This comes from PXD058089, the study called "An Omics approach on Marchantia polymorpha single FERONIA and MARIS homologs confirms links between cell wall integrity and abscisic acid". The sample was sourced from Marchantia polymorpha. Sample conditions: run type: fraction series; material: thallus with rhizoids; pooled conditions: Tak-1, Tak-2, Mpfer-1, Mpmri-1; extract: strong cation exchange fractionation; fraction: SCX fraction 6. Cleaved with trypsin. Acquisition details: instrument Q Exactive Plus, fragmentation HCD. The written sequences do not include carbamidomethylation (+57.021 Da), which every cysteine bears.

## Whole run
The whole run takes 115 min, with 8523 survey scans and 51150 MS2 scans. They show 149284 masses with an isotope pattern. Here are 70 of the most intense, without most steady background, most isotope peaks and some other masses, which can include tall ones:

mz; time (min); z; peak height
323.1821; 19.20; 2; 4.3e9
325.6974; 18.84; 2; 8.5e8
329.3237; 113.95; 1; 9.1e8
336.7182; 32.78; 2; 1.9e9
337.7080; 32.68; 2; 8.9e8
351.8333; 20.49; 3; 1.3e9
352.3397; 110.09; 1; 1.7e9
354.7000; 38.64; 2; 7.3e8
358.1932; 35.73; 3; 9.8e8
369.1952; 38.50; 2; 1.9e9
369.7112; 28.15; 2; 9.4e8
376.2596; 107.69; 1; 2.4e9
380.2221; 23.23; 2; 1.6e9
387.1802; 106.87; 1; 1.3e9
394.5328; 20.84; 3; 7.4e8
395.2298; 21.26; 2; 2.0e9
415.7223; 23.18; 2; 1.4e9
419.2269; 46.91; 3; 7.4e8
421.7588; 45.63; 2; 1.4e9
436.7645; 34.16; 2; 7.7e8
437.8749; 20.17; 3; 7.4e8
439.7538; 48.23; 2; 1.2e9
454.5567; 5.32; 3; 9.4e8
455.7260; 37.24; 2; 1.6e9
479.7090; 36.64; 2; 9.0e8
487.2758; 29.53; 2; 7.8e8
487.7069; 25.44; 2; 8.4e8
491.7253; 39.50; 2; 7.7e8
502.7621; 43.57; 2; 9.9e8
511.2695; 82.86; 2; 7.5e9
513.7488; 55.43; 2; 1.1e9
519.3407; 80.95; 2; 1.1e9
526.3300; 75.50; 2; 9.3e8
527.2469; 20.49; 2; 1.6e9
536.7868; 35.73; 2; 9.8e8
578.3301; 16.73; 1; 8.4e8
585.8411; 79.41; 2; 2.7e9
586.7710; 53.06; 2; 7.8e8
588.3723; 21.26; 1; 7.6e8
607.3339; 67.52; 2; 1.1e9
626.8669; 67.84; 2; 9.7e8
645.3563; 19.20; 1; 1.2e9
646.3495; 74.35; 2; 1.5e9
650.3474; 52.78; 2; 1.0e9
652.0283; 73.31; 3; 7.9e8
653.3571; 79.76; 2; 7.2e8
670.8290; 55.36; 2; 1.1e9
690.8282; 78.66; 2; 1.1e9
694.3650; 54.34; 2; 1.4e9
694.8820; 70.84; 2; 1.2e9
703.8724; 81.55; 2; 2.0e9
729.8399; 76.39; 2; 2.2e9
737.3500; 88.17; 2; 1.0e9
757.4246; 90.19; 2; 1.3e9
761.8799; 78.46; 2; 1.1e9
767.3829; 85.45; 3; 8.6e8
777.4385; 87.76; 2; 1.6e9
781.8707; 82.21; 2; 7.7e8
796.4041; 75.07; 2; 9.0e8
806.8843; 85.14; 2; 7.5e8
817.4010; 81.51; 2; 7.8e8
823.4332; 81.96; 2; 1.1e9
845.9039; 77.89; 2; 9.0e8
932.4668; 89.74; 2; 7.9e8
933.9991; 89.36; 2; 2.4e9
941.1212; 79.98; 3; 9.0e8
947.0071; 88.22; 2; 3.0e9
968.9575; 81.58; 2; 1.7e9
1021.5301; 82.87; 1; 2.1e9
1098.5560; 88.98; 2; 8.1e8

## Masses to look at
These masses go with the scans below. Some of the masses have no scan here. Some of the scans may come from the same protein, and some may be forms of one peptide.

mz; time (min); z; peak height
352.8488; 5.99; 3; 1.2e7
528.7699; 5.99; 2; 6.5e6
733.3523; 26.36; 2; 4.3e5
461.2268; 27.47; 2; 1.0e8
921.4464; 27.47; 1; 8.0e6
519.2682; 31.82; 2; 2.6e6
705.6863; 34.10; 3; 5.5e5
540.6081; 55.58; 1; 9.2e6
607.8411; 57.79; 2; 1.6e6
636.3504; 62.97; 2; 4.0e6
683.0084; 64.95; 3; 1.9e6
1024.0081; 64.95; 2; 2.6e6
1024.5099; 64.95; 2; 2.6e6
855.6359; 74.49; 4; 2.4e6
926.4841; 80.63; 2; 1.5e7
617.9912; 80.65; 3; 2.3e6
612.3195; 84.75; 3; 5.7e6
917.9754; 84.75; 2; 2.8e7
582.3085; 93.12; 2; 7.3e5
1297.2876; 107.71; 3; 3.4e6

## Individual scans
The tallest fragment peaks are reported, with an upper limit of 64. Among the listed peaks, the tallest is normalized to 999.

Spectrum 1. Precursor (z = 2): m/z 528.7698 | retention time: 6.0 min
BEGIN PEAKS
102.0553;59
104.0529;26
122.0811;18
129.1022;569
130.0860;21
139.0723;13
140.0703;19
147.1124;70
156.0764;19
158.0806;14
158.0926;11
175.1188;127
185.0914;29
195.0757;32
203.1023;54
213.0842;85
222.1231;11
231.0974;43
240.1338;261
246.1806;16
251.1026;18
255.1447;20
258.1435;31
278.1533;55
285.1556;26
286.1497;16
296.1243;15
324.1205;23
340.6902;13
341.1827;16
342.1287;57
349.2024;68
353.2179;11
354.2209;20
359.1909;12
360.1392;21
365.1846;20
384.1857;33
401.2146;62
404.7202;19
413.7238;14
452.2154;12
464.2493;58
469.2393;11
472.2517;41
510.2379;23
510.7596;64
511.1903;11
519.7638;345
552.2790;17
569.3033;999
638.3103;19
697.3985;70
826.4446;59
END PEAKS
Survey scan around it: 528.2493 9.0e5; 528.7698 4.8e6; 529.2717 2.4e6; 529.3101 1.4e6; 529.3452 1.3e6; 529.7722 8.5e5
What each peak is: 175.1188 y1 +R, 401.2146 y3 +PE, 472.2517 y4 +A, 569.3033 y5 +P, 285.1556 y5^2+, 697.3985 y6 +K, 349.2024 y6^2+, 826.4446 y7 +E, 413.7238 y7^2+, 464.2493 y8^2+ +T, 231.0974 b2 +ET, 360.1392 b3 +E, 158.0926 y1-17, 286.1497 y2-18, 384.1857 y3-17, 552.2790 y5-17, 340.6902 y6-17^2+, 404.7202 y7-18^2+, 213.0842 b2-18, 342.1287 b3-18, 638.3103 b6-18, 102.0553 a1, 203.1023 a2, 519.7638 precursor-18^2+, 240.1338 internal EK-18, 258.1435 internal EK, 341.1827 internal TEK-18, 359.1909 internal TEK
Leading candidate: ETEKPAPER (99%)

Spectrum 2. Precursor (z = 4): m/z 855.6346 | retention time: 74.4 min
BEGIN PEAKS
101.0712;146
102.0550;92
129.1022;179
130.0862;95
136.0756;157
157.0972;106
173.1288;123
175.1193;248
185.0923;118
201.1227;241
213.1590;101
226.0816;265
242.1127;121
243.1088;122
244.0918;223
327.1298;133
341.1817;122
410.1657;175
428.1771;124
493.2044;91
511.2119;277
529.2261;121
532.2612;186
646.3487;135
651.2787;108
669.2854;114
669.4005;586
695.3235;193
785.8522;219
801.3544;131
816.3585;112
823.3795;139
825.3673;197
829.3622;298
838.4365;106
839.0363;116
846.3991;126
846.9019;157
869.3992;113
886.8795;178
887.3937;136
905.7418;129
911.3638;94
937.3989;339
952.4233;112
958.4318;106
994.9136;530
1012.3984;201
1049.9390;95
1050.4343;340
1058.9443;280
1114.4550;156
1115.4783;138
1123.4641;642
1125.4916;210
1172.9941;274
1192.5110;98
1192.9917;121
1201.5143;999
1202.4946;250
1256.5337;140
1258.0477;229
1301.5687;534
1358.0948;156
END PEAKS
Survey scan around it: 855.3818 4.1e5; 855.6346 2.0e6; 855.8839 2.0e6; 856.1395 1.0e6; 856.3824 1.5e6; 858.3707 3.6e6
What each peak is: 175.1193 y1 +R, 532.2612 y4 +GYH, 695.3235 y5 +Y, 823.3795 y6 +Q, 952.4233 y7 +E, 1115.4783 y8 +Y, 785.8522 y12^2+, 829.3622 y13^2+ +S, 886.8795 y14^2+ +D, 937.3989 y15^2+ +T, 994.9136 y16^2+ +D, 1058.9443 y17^2+ +Q, 1123.4641 y18^2+ +E, 1172.9941 y19^2+ +V, 1201.5143 y20^2+ +G, 1258.0477 y21^2+ +L, 839.0363 y21^3+, 1301.5687 y22^2+ +S, 1358.0948 y23^2+ +L, 905.7418 y23^3+, 958.4318 y25^3+ +SA, 244.0918 b2 +EN, 1049.9390 y17-18^2+, 1050.4343 y17-17^2+, 1114.4550 y18-18^2+, 1192.5110 y20-18^2+, 1192.9917 y20-17^2+, 226.0816 b2-18, 327.1298 b3-18, 428.1771 b4-18, 529.2261 b5-18, 102.0550 a1, 129.1022 internal GV-28, 157.0972 internal GV, 173.1288 internal LS-28, 185.0923 internal SP, 201.1227 internal LS, 341.1817 internal PDK, 101.0712 Imm-Q, 136.0756 Imm-Y
Leading candidate: ENTTTSALSLGVEQDTDSPDKDYEQYGYHR (99%)
Probably co-isolated: VLNQMLTEMDGM[Oxidation]NAK, 2+, precursor 855.90. Ions: 213.1590 b2, 651.2787 y6, 1012.3984 y9, 1125.4916 y10, 1256.5337 y11

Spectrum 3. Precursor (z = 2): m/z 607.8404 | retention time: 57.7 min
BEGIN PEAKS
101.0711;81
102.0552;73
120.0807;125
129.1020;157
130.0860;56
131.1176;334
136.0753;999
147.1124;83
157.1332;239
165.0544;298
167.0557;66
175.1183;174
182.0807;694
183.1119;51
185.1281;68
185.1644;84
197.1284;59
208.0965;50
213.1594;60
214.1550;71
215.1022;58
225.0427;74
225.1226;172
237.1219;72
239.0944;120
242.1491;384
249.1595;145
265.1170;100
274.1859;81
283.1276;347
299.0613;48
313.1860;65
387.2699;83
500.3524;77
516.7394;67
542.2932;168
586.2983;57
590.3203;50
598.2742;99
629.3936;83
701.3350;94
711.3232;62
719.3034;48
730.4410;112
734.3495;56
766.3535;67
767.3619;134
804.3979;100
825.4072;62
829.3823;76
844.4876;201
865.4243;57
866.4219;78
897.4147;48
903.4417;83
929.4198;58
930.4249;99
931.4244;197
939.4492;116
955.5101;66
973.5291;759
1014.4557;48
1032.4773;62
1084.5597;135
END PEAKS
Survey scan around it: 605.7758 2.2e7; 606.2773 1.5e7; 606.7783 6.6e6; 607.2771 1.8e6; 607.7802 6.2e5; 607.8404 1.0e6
What each peak is: 175.1183 y1 +R, 274.1859 y2 +V, 387.2699 y3 +L, 500.3524 y4 +L, 629.3936 y5 +E, 730.4410 y6 +T, 844.4876 y7 +N, 973.5291 y8 +E, 242.1491 b2 +LQ, 955.5101 y8-18, 1084.5597 y9-17, 542.2932 y9-18^2+, 225.1226 b2-17, 214.1550 a2, 101.0711 Imm-Q, 102.0552 Imm-E
Leading candidate: LQENTELLVR (99%)

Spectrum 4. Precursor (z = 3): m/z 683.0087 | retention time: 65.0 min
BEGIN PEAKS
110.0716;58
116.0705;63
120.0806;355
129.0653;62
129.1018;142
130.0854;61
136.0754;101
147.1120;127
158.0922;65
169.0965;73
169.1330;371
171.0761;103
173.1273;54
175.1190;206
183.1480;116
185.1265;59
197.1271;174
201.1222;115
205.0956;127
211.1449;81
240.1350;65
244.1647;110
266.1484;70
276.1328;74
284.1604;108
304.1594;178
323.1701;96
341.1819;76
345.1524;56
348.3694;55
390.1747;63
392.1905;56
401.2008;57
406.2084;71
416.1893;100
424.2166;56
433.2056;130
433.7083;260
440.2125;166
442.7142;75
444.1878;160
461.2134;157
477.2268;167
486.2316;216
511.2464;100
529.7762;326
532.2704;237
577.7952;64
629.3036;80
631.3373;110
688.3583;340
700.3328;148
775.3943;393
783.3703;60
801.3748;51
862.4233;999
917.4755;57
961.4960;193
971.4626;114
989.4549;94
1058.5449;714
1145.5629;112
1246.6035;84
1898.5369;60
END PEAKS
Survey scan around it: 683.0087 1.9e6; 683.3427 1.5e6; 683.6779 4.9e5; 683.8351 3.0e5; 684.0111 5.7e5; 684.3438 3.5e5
What each peak is: 175.1190 y1 +R, 304.1594 y2 +E, 433.2056 y3 +E, 532.2704 y4 +V, 631.3373 y5 +V, 688.3583 y6 +G, 775.3943 y7 +S, 862.4233 y8 +S, 961.4960 y9 +V, 1058.5449 y10 +P, 529.7762 y10^2+, 1145.5629 y11 +S, 1246.6035 y12 +T, 205.0956 b2 +FG, 276.1328 b3 +A, 390.1747 b4 +N, 461.2134 b5 +A, 629.3036 b7 +PA, 700.3328 b8 +A, 801.3748 b9 +T, 989.4549 b11 +TS, 158.0922 y1-17, 444.1878 b5-17, 783.3703 b9-18, 971.4626 b11-18, 129.0653 internal GA, 169.0965 internal AP, 169.1330 internal PV-28, 197.1271 internal PV, 240.1350 internal APA, 266.1484 internal SPV-18, 284.1604 internal SPV, 341.1819 internal PAAT, 120.0806 Imm-F
Leading candidate: FGANAPAATTSPVSSGVVEER (99%)

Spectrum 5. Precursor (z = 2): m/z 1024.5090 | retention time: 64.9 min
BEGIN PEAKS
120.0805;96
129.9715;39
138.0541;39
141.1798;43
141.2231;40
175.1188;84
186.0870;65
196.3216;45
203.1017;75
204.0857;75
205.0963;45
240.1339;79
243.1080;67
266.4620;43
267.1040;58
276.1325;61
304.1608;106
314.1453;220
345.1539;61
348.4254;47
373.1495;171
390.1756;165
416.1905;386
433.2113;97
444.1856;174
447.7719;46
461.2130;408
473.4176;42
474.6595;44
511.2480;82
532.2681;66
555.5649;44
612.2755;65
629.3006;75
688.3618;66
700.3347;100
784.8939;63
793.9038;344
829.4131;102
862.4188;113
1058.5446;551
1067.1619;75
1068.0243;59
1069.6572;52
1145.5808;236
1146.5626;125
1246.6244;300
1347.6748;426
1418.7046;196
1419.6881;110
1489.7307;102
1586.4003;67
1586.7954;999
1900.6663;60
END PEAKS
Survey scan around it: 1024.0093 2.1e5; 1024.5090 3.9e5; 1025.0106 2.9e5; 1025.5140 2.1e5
What each peak is: 175.1188 y1 +R, 304.1608 y2 +E, 433.2113 y3 +E, 532.2681 y4 +V, 688.3618 y6 +GV, 862.4188 y8 +SS, 1058.5446 y10 +PV, 1145.5808 y11 +S, 1246.6244 y12 +T, 1347.6748 y13 +T, 1418.7046 y14 +A, 1489.7307 y15 +A, 1586.7954 y16 +P, 793.9038 y16^2+, 829.4131 y17^2+ +A, 205.0963 b2 +FG, 276.1325 b3 +A, 390.1756 b4 +N, 461.2130 b5 +A, 629.3006 b7 +PA, 700.3347 b8 +A, 784.8939 y16-18^2+, 373.1495 b4-17, 444.1856 b5-17, 612.2755 b7-17, 186.0870 internal AN, 203.1017 internal TT, 240.1339 internal APA, 243.1080 internal GAN, 314.1453 internal GANA, 120.0805 Imm-F
Leading candidate: FGANAPAATTSPVSSGVVEER at M+1 (99%)

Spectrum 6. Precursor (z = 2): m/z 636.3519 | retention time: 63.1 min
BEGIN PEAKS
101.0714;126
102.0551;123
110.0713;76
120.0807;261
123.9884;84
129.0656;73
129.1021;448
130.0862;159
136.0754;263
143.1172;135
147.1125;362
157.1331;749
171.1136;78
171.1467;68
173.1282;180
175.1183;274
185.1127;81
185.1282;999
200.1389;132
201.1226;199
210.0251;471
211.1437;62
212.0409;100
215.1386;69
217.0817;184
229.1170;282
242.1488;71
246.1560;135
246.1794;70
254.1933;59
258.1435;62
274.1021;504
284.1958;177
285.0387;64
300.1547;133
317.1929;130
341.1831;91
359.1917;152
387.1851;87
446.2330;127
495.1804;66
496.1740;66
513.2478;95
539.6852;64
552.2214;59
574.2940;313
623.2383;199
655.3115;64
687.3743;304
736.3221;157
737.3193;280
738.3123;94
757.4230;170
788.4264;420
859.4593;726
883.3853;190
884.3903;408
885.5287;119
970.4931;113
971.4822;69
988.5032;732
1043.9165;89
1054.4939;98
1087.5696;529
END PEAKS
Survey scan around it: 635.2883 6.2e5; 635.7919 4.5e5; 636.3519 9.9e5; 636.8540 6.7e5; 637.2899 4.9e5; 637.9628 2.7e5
What each peak is: 175.1183 y1 +R, 246.1560 y2 +A, 317.1929 y3 +A, 446.2330 y4 +E, 574.2940 y5 +Q, 687.3743 y6 +L, 788.4264 y7 +T, 859.4593 y8 +A, 988.5032 y9 +E, 1087.5696 y10 +V, 185.1282 b2 +AI, 284.1958 b3 +V, 970.4931 y9-18, 971.4822 y9-17, 157.1331 a2, 201.1226 internal VE-28, 215.1386 internal TL, 229.1170 internal VE, 242.1488 internal LQ, 300.1547 internal VEA, 101.0714 Imm-Q, 102.0551 Imm-E
Leading candidate: AIVEATLQEAAR (99%)

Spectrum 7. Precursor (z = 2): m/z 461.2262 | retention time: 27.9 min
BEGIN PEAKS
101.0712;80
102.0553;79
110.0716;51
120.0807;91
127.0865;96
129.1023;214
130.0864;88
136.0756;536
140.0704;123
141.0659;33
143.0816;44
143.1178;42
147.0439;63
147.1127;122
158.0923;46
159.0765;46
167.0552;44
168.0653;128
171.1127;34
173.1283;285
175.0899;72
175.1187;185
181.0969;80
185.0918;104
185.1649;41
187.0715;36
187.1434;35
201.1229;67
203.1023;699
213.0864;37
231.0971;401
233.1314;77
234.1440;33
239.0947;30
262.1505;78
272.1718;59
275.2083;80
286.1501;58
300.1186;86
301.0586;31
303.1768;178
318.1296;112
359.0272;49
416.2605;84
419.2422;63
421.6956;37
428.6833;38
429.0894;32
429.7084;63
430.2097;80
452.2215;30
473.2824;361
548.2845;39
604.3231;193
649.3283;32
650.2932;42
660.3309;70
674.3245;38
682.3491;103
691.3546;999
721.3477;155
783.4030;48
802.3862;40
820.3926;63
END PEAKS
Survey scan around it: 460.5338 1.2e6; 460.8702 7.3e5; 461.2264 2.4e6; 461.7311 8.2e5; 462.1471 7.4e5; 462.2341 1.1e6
What each peak is: 175.1187 y1 +R, 303.1768 y3 +GA, 416.2605 y4 +I, 473.2824 y5 +G, 604.3231 y6 +M, 691.3546 y7 +S, 820.3926 y8 +E, 231.0971 b2 +TE, 318.1296 b3 +S, 158.0923 y1-17, 286.1501 y3-17, 674.3245 y7-17, 802.3862 y8-18, 213.0864 b2-18, 300.1186 b3-18, 203.1023 a2, 452.2215 precursor-18^2+, 143.1178 internal GI-28, 171.1127 internal GI, 102.0553 Imm-E
Leading candidate: TESMGIGAR (99%)

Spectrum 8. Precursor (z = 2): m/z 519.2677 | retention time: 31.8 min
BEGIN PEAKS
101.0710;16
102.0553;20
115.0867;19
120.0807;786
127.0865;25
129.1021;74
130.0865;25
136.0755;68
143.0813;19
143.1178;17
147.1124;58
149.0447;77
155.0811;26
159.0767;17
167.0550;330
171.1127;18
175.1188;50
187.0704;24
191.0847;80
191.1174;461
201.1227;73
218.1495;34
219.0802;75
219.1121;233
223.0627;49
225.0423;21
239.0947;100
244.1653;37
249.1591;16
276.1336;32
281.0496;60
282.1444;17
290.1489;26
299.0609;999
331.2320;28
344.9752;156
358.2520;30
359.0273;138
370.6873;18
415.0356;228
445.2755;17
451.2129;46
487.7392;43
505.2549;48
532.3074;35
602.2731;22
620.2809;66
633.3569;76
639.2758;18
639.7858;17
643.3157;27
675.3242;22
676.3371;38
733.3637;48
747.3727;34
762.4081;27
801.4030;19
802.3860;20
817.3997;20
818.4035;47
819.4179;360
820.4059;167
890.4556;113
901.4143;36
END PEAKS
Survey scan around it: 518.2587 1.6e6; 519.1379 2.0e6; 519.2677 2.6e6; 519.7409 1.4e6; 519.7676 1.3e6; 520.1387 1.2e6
What each peak is: 147.1124 y1 +K, 218.1495 y2 +A, 331.2320 y3 +L, 445.2755 y4 +N, 532.3074 y5 +S, 633.3569 y6 +T, 819.4179 y8 +GE, 890.4556 y9 +A, 219.1121 b2 +FA, 276.1336 b3 +G, 129.1021 y1-18, 130.0865 y1-17, 201.1227 y2-17, 801.4030 y8-18, 191.1174 a2, 159.0767 internal GE-28, 187.0704 internal GE, 102.0553 Imm-E, 120.0807 Imm-F
Leading candidate: FAGETSNLAK (99%)

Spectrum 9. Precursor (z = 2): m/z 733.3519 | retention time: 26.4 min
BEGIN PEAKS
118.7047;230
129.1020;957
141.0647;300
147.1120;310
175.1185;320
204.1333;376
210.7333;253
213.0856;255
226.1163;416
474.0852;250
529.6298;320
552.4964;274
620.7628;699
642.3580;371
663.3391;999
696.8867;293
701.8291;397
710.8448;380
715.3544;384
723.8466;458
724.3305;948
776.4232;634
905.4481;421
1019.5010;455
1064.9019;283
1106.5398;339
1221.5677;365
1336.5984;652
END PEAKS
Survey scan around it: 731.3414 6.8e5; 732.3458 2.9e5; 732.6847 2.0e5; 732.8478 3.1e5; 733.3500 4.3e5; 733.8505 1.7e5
What each peak is: 175.1185 y1 +R, 663.3391 y6, 776.4232 y7 +L, 1019.5010 y9 +NE, 1106.5398 y10 +S, 1221.5677 y11 +D, 1336.5984 y12 +D, 226.1163 b2-18, 723.8466 precursor-18^2+, 724.3305 precursor-17^2+
Leading candidate: KDDSNELSSVQSR at M+1 (99%)

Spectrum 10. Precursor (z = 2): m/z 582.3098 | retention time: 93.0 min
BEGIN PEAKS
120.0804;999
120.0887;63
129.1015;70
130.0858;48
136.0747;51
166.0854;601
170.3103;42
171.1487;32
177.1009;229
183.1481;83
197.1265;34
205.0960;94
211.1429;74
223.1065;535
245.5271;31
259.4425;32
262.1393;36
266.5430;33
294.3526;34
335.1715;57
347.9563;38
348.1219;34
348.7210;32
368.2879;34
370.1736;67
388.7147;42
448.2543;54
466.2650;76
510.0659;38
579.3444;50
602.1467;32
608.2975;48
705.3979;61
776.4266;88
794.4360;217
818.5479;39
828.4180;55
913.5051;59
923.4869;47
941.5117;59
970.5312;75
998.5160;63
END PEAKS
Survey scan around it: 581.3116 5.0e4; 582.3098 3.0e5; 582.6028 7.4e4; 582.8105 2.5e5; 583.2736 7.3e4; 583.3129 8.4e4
What each peak is: 166.0854 y1 +F, 223.1065 y2 +G, 370.1736 y3 +F, 211.1429 b2 +LP, 466.2650 b5 +PGT, 579.3444 b6 +I, 794.4360 b9 +GSA, 941.5117 b10 +F, 998.5160 b11 +G, 205.0960 y2-18, 448.2543 b5-18, 776.4266 b9-18, 923.4869 b10-18, 183.1481 a2, 913.5051 a10, 970.5312 a11, 120.0804 Imm-F
Leading candidate: LPPGTIGSAFGF (99%)

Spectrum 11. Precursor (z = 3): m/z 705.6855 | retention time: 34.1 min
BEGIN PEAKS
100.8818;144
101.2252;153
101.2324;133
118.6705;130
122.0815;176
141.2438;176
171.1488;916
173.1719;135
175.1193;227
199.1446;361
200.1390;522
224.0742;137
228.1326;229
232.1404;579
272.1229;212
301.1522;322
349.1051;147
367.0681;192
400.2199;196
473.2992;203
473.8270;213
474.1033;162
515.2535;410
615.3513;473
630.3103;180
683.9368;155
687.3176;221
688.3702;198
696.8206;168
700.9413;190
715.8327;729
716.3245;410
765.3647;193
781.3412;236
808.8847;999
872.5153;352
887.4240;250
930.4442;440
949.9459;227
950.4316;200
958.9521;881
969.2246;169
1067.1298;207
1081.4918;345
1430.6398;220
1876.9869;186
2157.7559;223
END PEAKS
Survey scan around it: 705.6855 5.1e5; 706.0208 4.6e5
What each peak is: 175.1193 y1 +R, 232.1404 y2 +G, 515.2535 y5 +PAD, 630.3103 y14^2+, 687.3176 y15^2+ +N, 1430.6398 y16 +G, 715.8327 y16^2+, 765.3647 y17^2+ +V, 808.8847 y18^2+ +S, 930.4442 y21^2+ +SGV, 958.9521 y22^2+ +G, 199.1446 b2 +VV, 400.2199 b5 +GSG, 949.9459 y22-18^2+, 950.4316 y22-17^2+, 171.1488 a2, 301.1522 internal VGSG
Leading candidate: VVGSGVSVGNGGGSAGTKEPADGR (90%)

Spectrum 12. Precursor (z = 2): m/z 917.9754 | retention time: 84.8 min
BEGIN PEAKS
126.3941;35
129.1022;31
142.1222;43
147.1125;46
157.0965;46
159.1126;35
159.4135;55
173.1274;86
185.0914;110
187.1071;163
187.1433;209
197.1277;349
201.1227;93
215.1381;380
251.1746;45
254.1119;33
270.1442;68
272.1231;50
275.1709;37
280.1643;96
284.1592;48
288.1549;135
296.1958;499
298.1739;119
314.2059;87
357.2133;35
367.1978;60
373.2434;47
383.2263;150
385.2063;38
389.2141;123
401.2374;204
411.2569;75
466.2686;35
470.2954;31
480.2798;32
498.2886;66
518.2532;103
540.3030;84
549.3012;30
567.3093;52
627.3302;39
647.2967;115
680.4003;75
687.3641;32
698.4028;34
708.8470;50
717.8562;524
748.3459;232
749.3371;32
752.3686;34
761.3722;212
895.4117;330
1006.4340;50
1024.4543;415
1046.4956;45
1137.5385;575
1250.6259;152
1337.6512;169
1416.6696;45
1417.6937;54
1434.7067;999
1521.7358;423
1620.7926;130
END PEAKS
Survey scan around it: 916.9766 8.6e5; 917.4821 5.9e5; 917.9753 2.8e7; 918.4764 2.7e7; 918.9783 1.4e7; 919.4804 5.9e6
What each peak is: 147.1125 y1 +K, 275.1709 y2 +Q, 389.2141 y3 +N, 518.2532 y4 +E, 647.2967 y5 +E, 748.3459 y6 +T, 895.4117 y7 +F, 1024.4543 y8 +E, 1137.5385 y9 +L, 1250.6259 y10 +I, 1337.6512 y11 +S, 1434.7067 y12 +P, 717.8562 y12^2+, 1521.7358 y13 +S, 761.3722 y13^2+, 1620.7926 y14 +V, 215.1381 b2 +IT, 314.2059 b3 +V, 401.2374 b4 +S, 498.2886 b5 +P, 698.4028 b7 +SI, 129.1022 y1-18, 1006.4340 y8-18, 708.8470 y12-18^2+, 752.3686 y13-18^2+, 197.1277 b2-18, 296.1958 b3-18, 383.2263 b4-18, 480.2798 b5-18, 567.3093 b6-18, 680.4003 b7-18, 187.1433 a2, 373.2434 a4, 470.2954 a5, 157.0965 internal SP-28, 159.1126 internal VS-28, 173.1274 internal TV-28, 185.0914 internal SP, 187.1071 internal VS, 201.1227 internal TV, 254.1119 internal SPS-18, 270.1442 internal TVS-18, 272.1231 internal SPS, 280.1643 internal PSI-18, 284.1592 internal VSP, 288.1549 internal TVS, 298.1739 internal PSI, 385.2063 internal TVSP, 411.2569 internal PSIL, 540.3030 internal PSILE, 687.3641 internal PSILEF
Leading candidate: ITVSPSILEFTEENQK (99%)

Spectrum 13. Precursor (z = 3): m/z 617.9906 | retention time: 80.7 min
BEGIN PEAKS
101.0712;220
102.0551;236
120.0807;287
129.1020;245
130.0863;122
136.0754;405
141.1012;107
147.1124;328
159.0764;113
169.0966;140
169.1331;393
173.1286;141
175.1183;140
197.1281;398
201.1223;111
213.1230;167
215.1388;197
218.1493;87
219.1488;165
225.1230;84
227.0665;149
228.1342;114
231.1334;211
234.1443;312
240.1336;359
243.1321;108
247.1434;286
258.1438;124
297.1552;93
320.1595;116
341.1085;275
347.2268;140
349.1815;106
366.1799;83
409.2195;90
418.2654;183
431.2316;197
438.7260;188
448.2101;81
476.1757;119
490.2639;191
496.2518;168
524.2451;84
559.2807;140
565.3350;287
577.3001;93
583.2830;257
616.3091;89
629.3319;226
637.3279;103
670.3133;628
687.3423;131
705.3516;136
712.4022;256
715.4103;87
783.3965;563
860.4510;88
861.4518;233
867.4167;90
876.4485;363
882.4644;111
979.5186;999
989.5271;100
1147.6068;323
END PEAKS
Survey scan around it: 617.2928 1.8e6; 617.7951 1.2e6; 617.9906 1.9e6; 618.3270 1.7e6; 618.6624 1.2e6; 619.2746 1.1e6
What each peak is: 175.1183 y1 +R, 349.1815 y3 +SS, 496.2518 y4 +F, 583.2830 y5 +S, 670.3133 y6 +S, 783.3965 y7 +I, 882.4644 y8 +V, 979.5186 y9 +P, 490.2639 y9^2+, 1147.6068 y11 +PA, 159.0764 b2 +GT, 258.1438 b3 +V, 577.3001 b6 +YGV, 705.3516 b7 +Q, 629.3319 y12-18^2+, 240.1336 b3-18, 559.2807 b6-18, 687.3423 b7-18, 141.1012 internal PA-28, 169.0966 internal PA, 169.1331 internal PV-28, 173.1286 internal TV-28, 197.1281 internal PV, 201.1223 internal TV, 228.1342 internal VQ, 297.1552 internal QPA, 320.1595 internal VYG, 565.3350 internal PAPVIS, 101.0712 Imm-Q, 120.0807 Imm-F, 136.0754 Imm-Y
Leading candidate: GTVYGVQPAPVISSFSSR (99%)

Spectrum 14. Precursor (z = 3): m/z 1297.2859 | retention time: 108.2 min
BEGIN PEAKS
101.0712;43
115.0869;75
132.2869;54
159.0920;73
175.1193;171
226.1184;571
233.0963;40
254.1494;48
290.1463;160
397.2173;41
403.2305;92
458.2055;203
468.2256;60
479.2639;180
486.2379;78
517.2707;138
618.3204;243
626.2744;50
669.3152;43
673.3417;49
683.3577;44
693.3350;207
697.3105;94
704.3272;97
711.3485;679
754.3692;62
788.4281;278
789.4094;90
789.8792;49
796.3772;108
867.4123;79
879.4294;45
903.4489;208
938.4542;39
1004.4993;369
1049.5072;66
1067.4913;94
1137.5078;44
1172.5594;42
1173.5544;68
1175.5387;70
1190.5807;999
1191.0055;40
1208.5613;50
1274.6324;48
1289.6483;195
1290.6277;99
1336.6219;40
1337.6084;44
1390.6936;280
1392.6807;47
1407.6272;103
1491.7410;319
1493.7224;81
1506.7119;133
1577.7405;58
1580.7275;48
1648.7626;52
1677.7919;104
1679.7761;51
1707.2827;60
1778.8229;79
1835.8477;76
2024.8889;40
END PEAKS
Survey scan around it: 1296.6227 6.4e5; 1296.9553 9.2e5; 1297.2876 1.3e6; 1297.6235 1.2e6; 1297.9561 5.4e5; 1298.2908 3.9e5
What each peak is: none
Leading candidate: no reliable match

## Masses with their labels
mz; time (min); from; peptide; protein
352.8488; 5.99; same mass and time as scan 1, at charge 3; ETEKPAPER; mitogen-activated protein kinase (A0A176WKL4)
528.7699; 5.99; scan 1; ETEKPAPER; mitogen-activated protein kinase (A0A176WKL4)
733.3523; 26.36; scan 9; KDDSNELSSVQSR at M+1; mitogen-activated protein kinase (A0A176WKL4)
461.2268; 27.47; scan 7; TESMGIGAR; mitogen-activated protein kinase (A0A176WKL4)
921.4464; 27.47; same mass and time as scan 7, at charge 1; TESMGIGAR; mitogen-activated protein kinase (A0A176WKL4)
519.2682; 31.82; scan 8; FAGETSNLAK; Myb-like domain-containing protein (A0A176WRS7)
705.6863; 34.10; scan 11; VVGSGVSVGNGGGSAGTKEPADGR; mitogen-activated protein kinase (A0A176WKL4)
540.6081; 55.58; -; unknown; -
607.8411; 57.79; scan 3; LQENTELLVR; Myb-like domain-containing protein (A0A176WRS7)
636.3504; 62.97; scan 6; AIVEATLQEAAR; Uncharacterized protein (A0A176W1T2)
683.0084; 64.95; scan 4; FGANAPAATTSPVSSGVVEER; Uncharacterized protein (A0A176W1T2)
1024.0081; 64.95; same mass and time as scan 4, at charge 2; FGANAPAATTSPVSSGVVEER; Uncharacterized protein (A0A176W1T2)
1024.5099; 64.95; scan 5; FGANAPAATTSPVSSGVVEER at M+1; Uncharacterized protein (A0A176W1T2)
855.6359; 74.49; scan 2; ENTTTSALSLGVEQDTDSPDKDYEQYGYHR; Uncharacterized protein (A0A176W1T2)
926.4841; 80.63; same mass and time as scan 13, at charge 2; GTVYGVQPAPVISSFSSR; Subtilisin-like protease (A0AAF6BFT9)
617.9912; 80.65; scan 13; GTVYGVQPAPVISSFSSR; Subtilisin-like protease (A0AAF6BFT9)
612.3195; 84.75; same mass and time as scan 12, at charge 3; ITVSPSILEFTEENQK; Subtilisin-like protease (A0AAF6BFT9)
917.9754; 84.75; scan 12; ITVSPSILEFTEENQK; Subtilisin-like protease (A0AAF6BFT9)
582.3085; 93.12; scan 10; LPPGTIGSAFGF; Subtilisin-like protease (A0AAF6BFT9)
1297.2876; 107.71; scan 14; unknown; -

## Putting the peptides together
- Scans 1, 7, 9 and 11: 4 peptides of mitogen-activated protein kinase (AXG93_2852s1230, A0A176WKL4). These scans cover residues 686-694, 721-744 and 780-801 of its 812 residues.
- Scans 2, 4, 5 and 6: 3 peptides of Uncharacterized protein (AXG93_815s1060, A0A176W1T2). These scans cover residues 647-676, 765-785 and 869-880 of its 934 residues.
- Scans 3 and 8: 2 peptides of Myb-like domain-containing protein (AXG93_1162s1010, A0A176WRS7). These scans cover residues 110-119 and 233-242 of its 293 residues.
- Scans 10, 12 and 13: 3 peptides of Subtilisin-like protease (Mp_5g07150, A0AAF6BFT9). These scans cover residues 504-521, 735-750 and 764-775 of its 801 residues.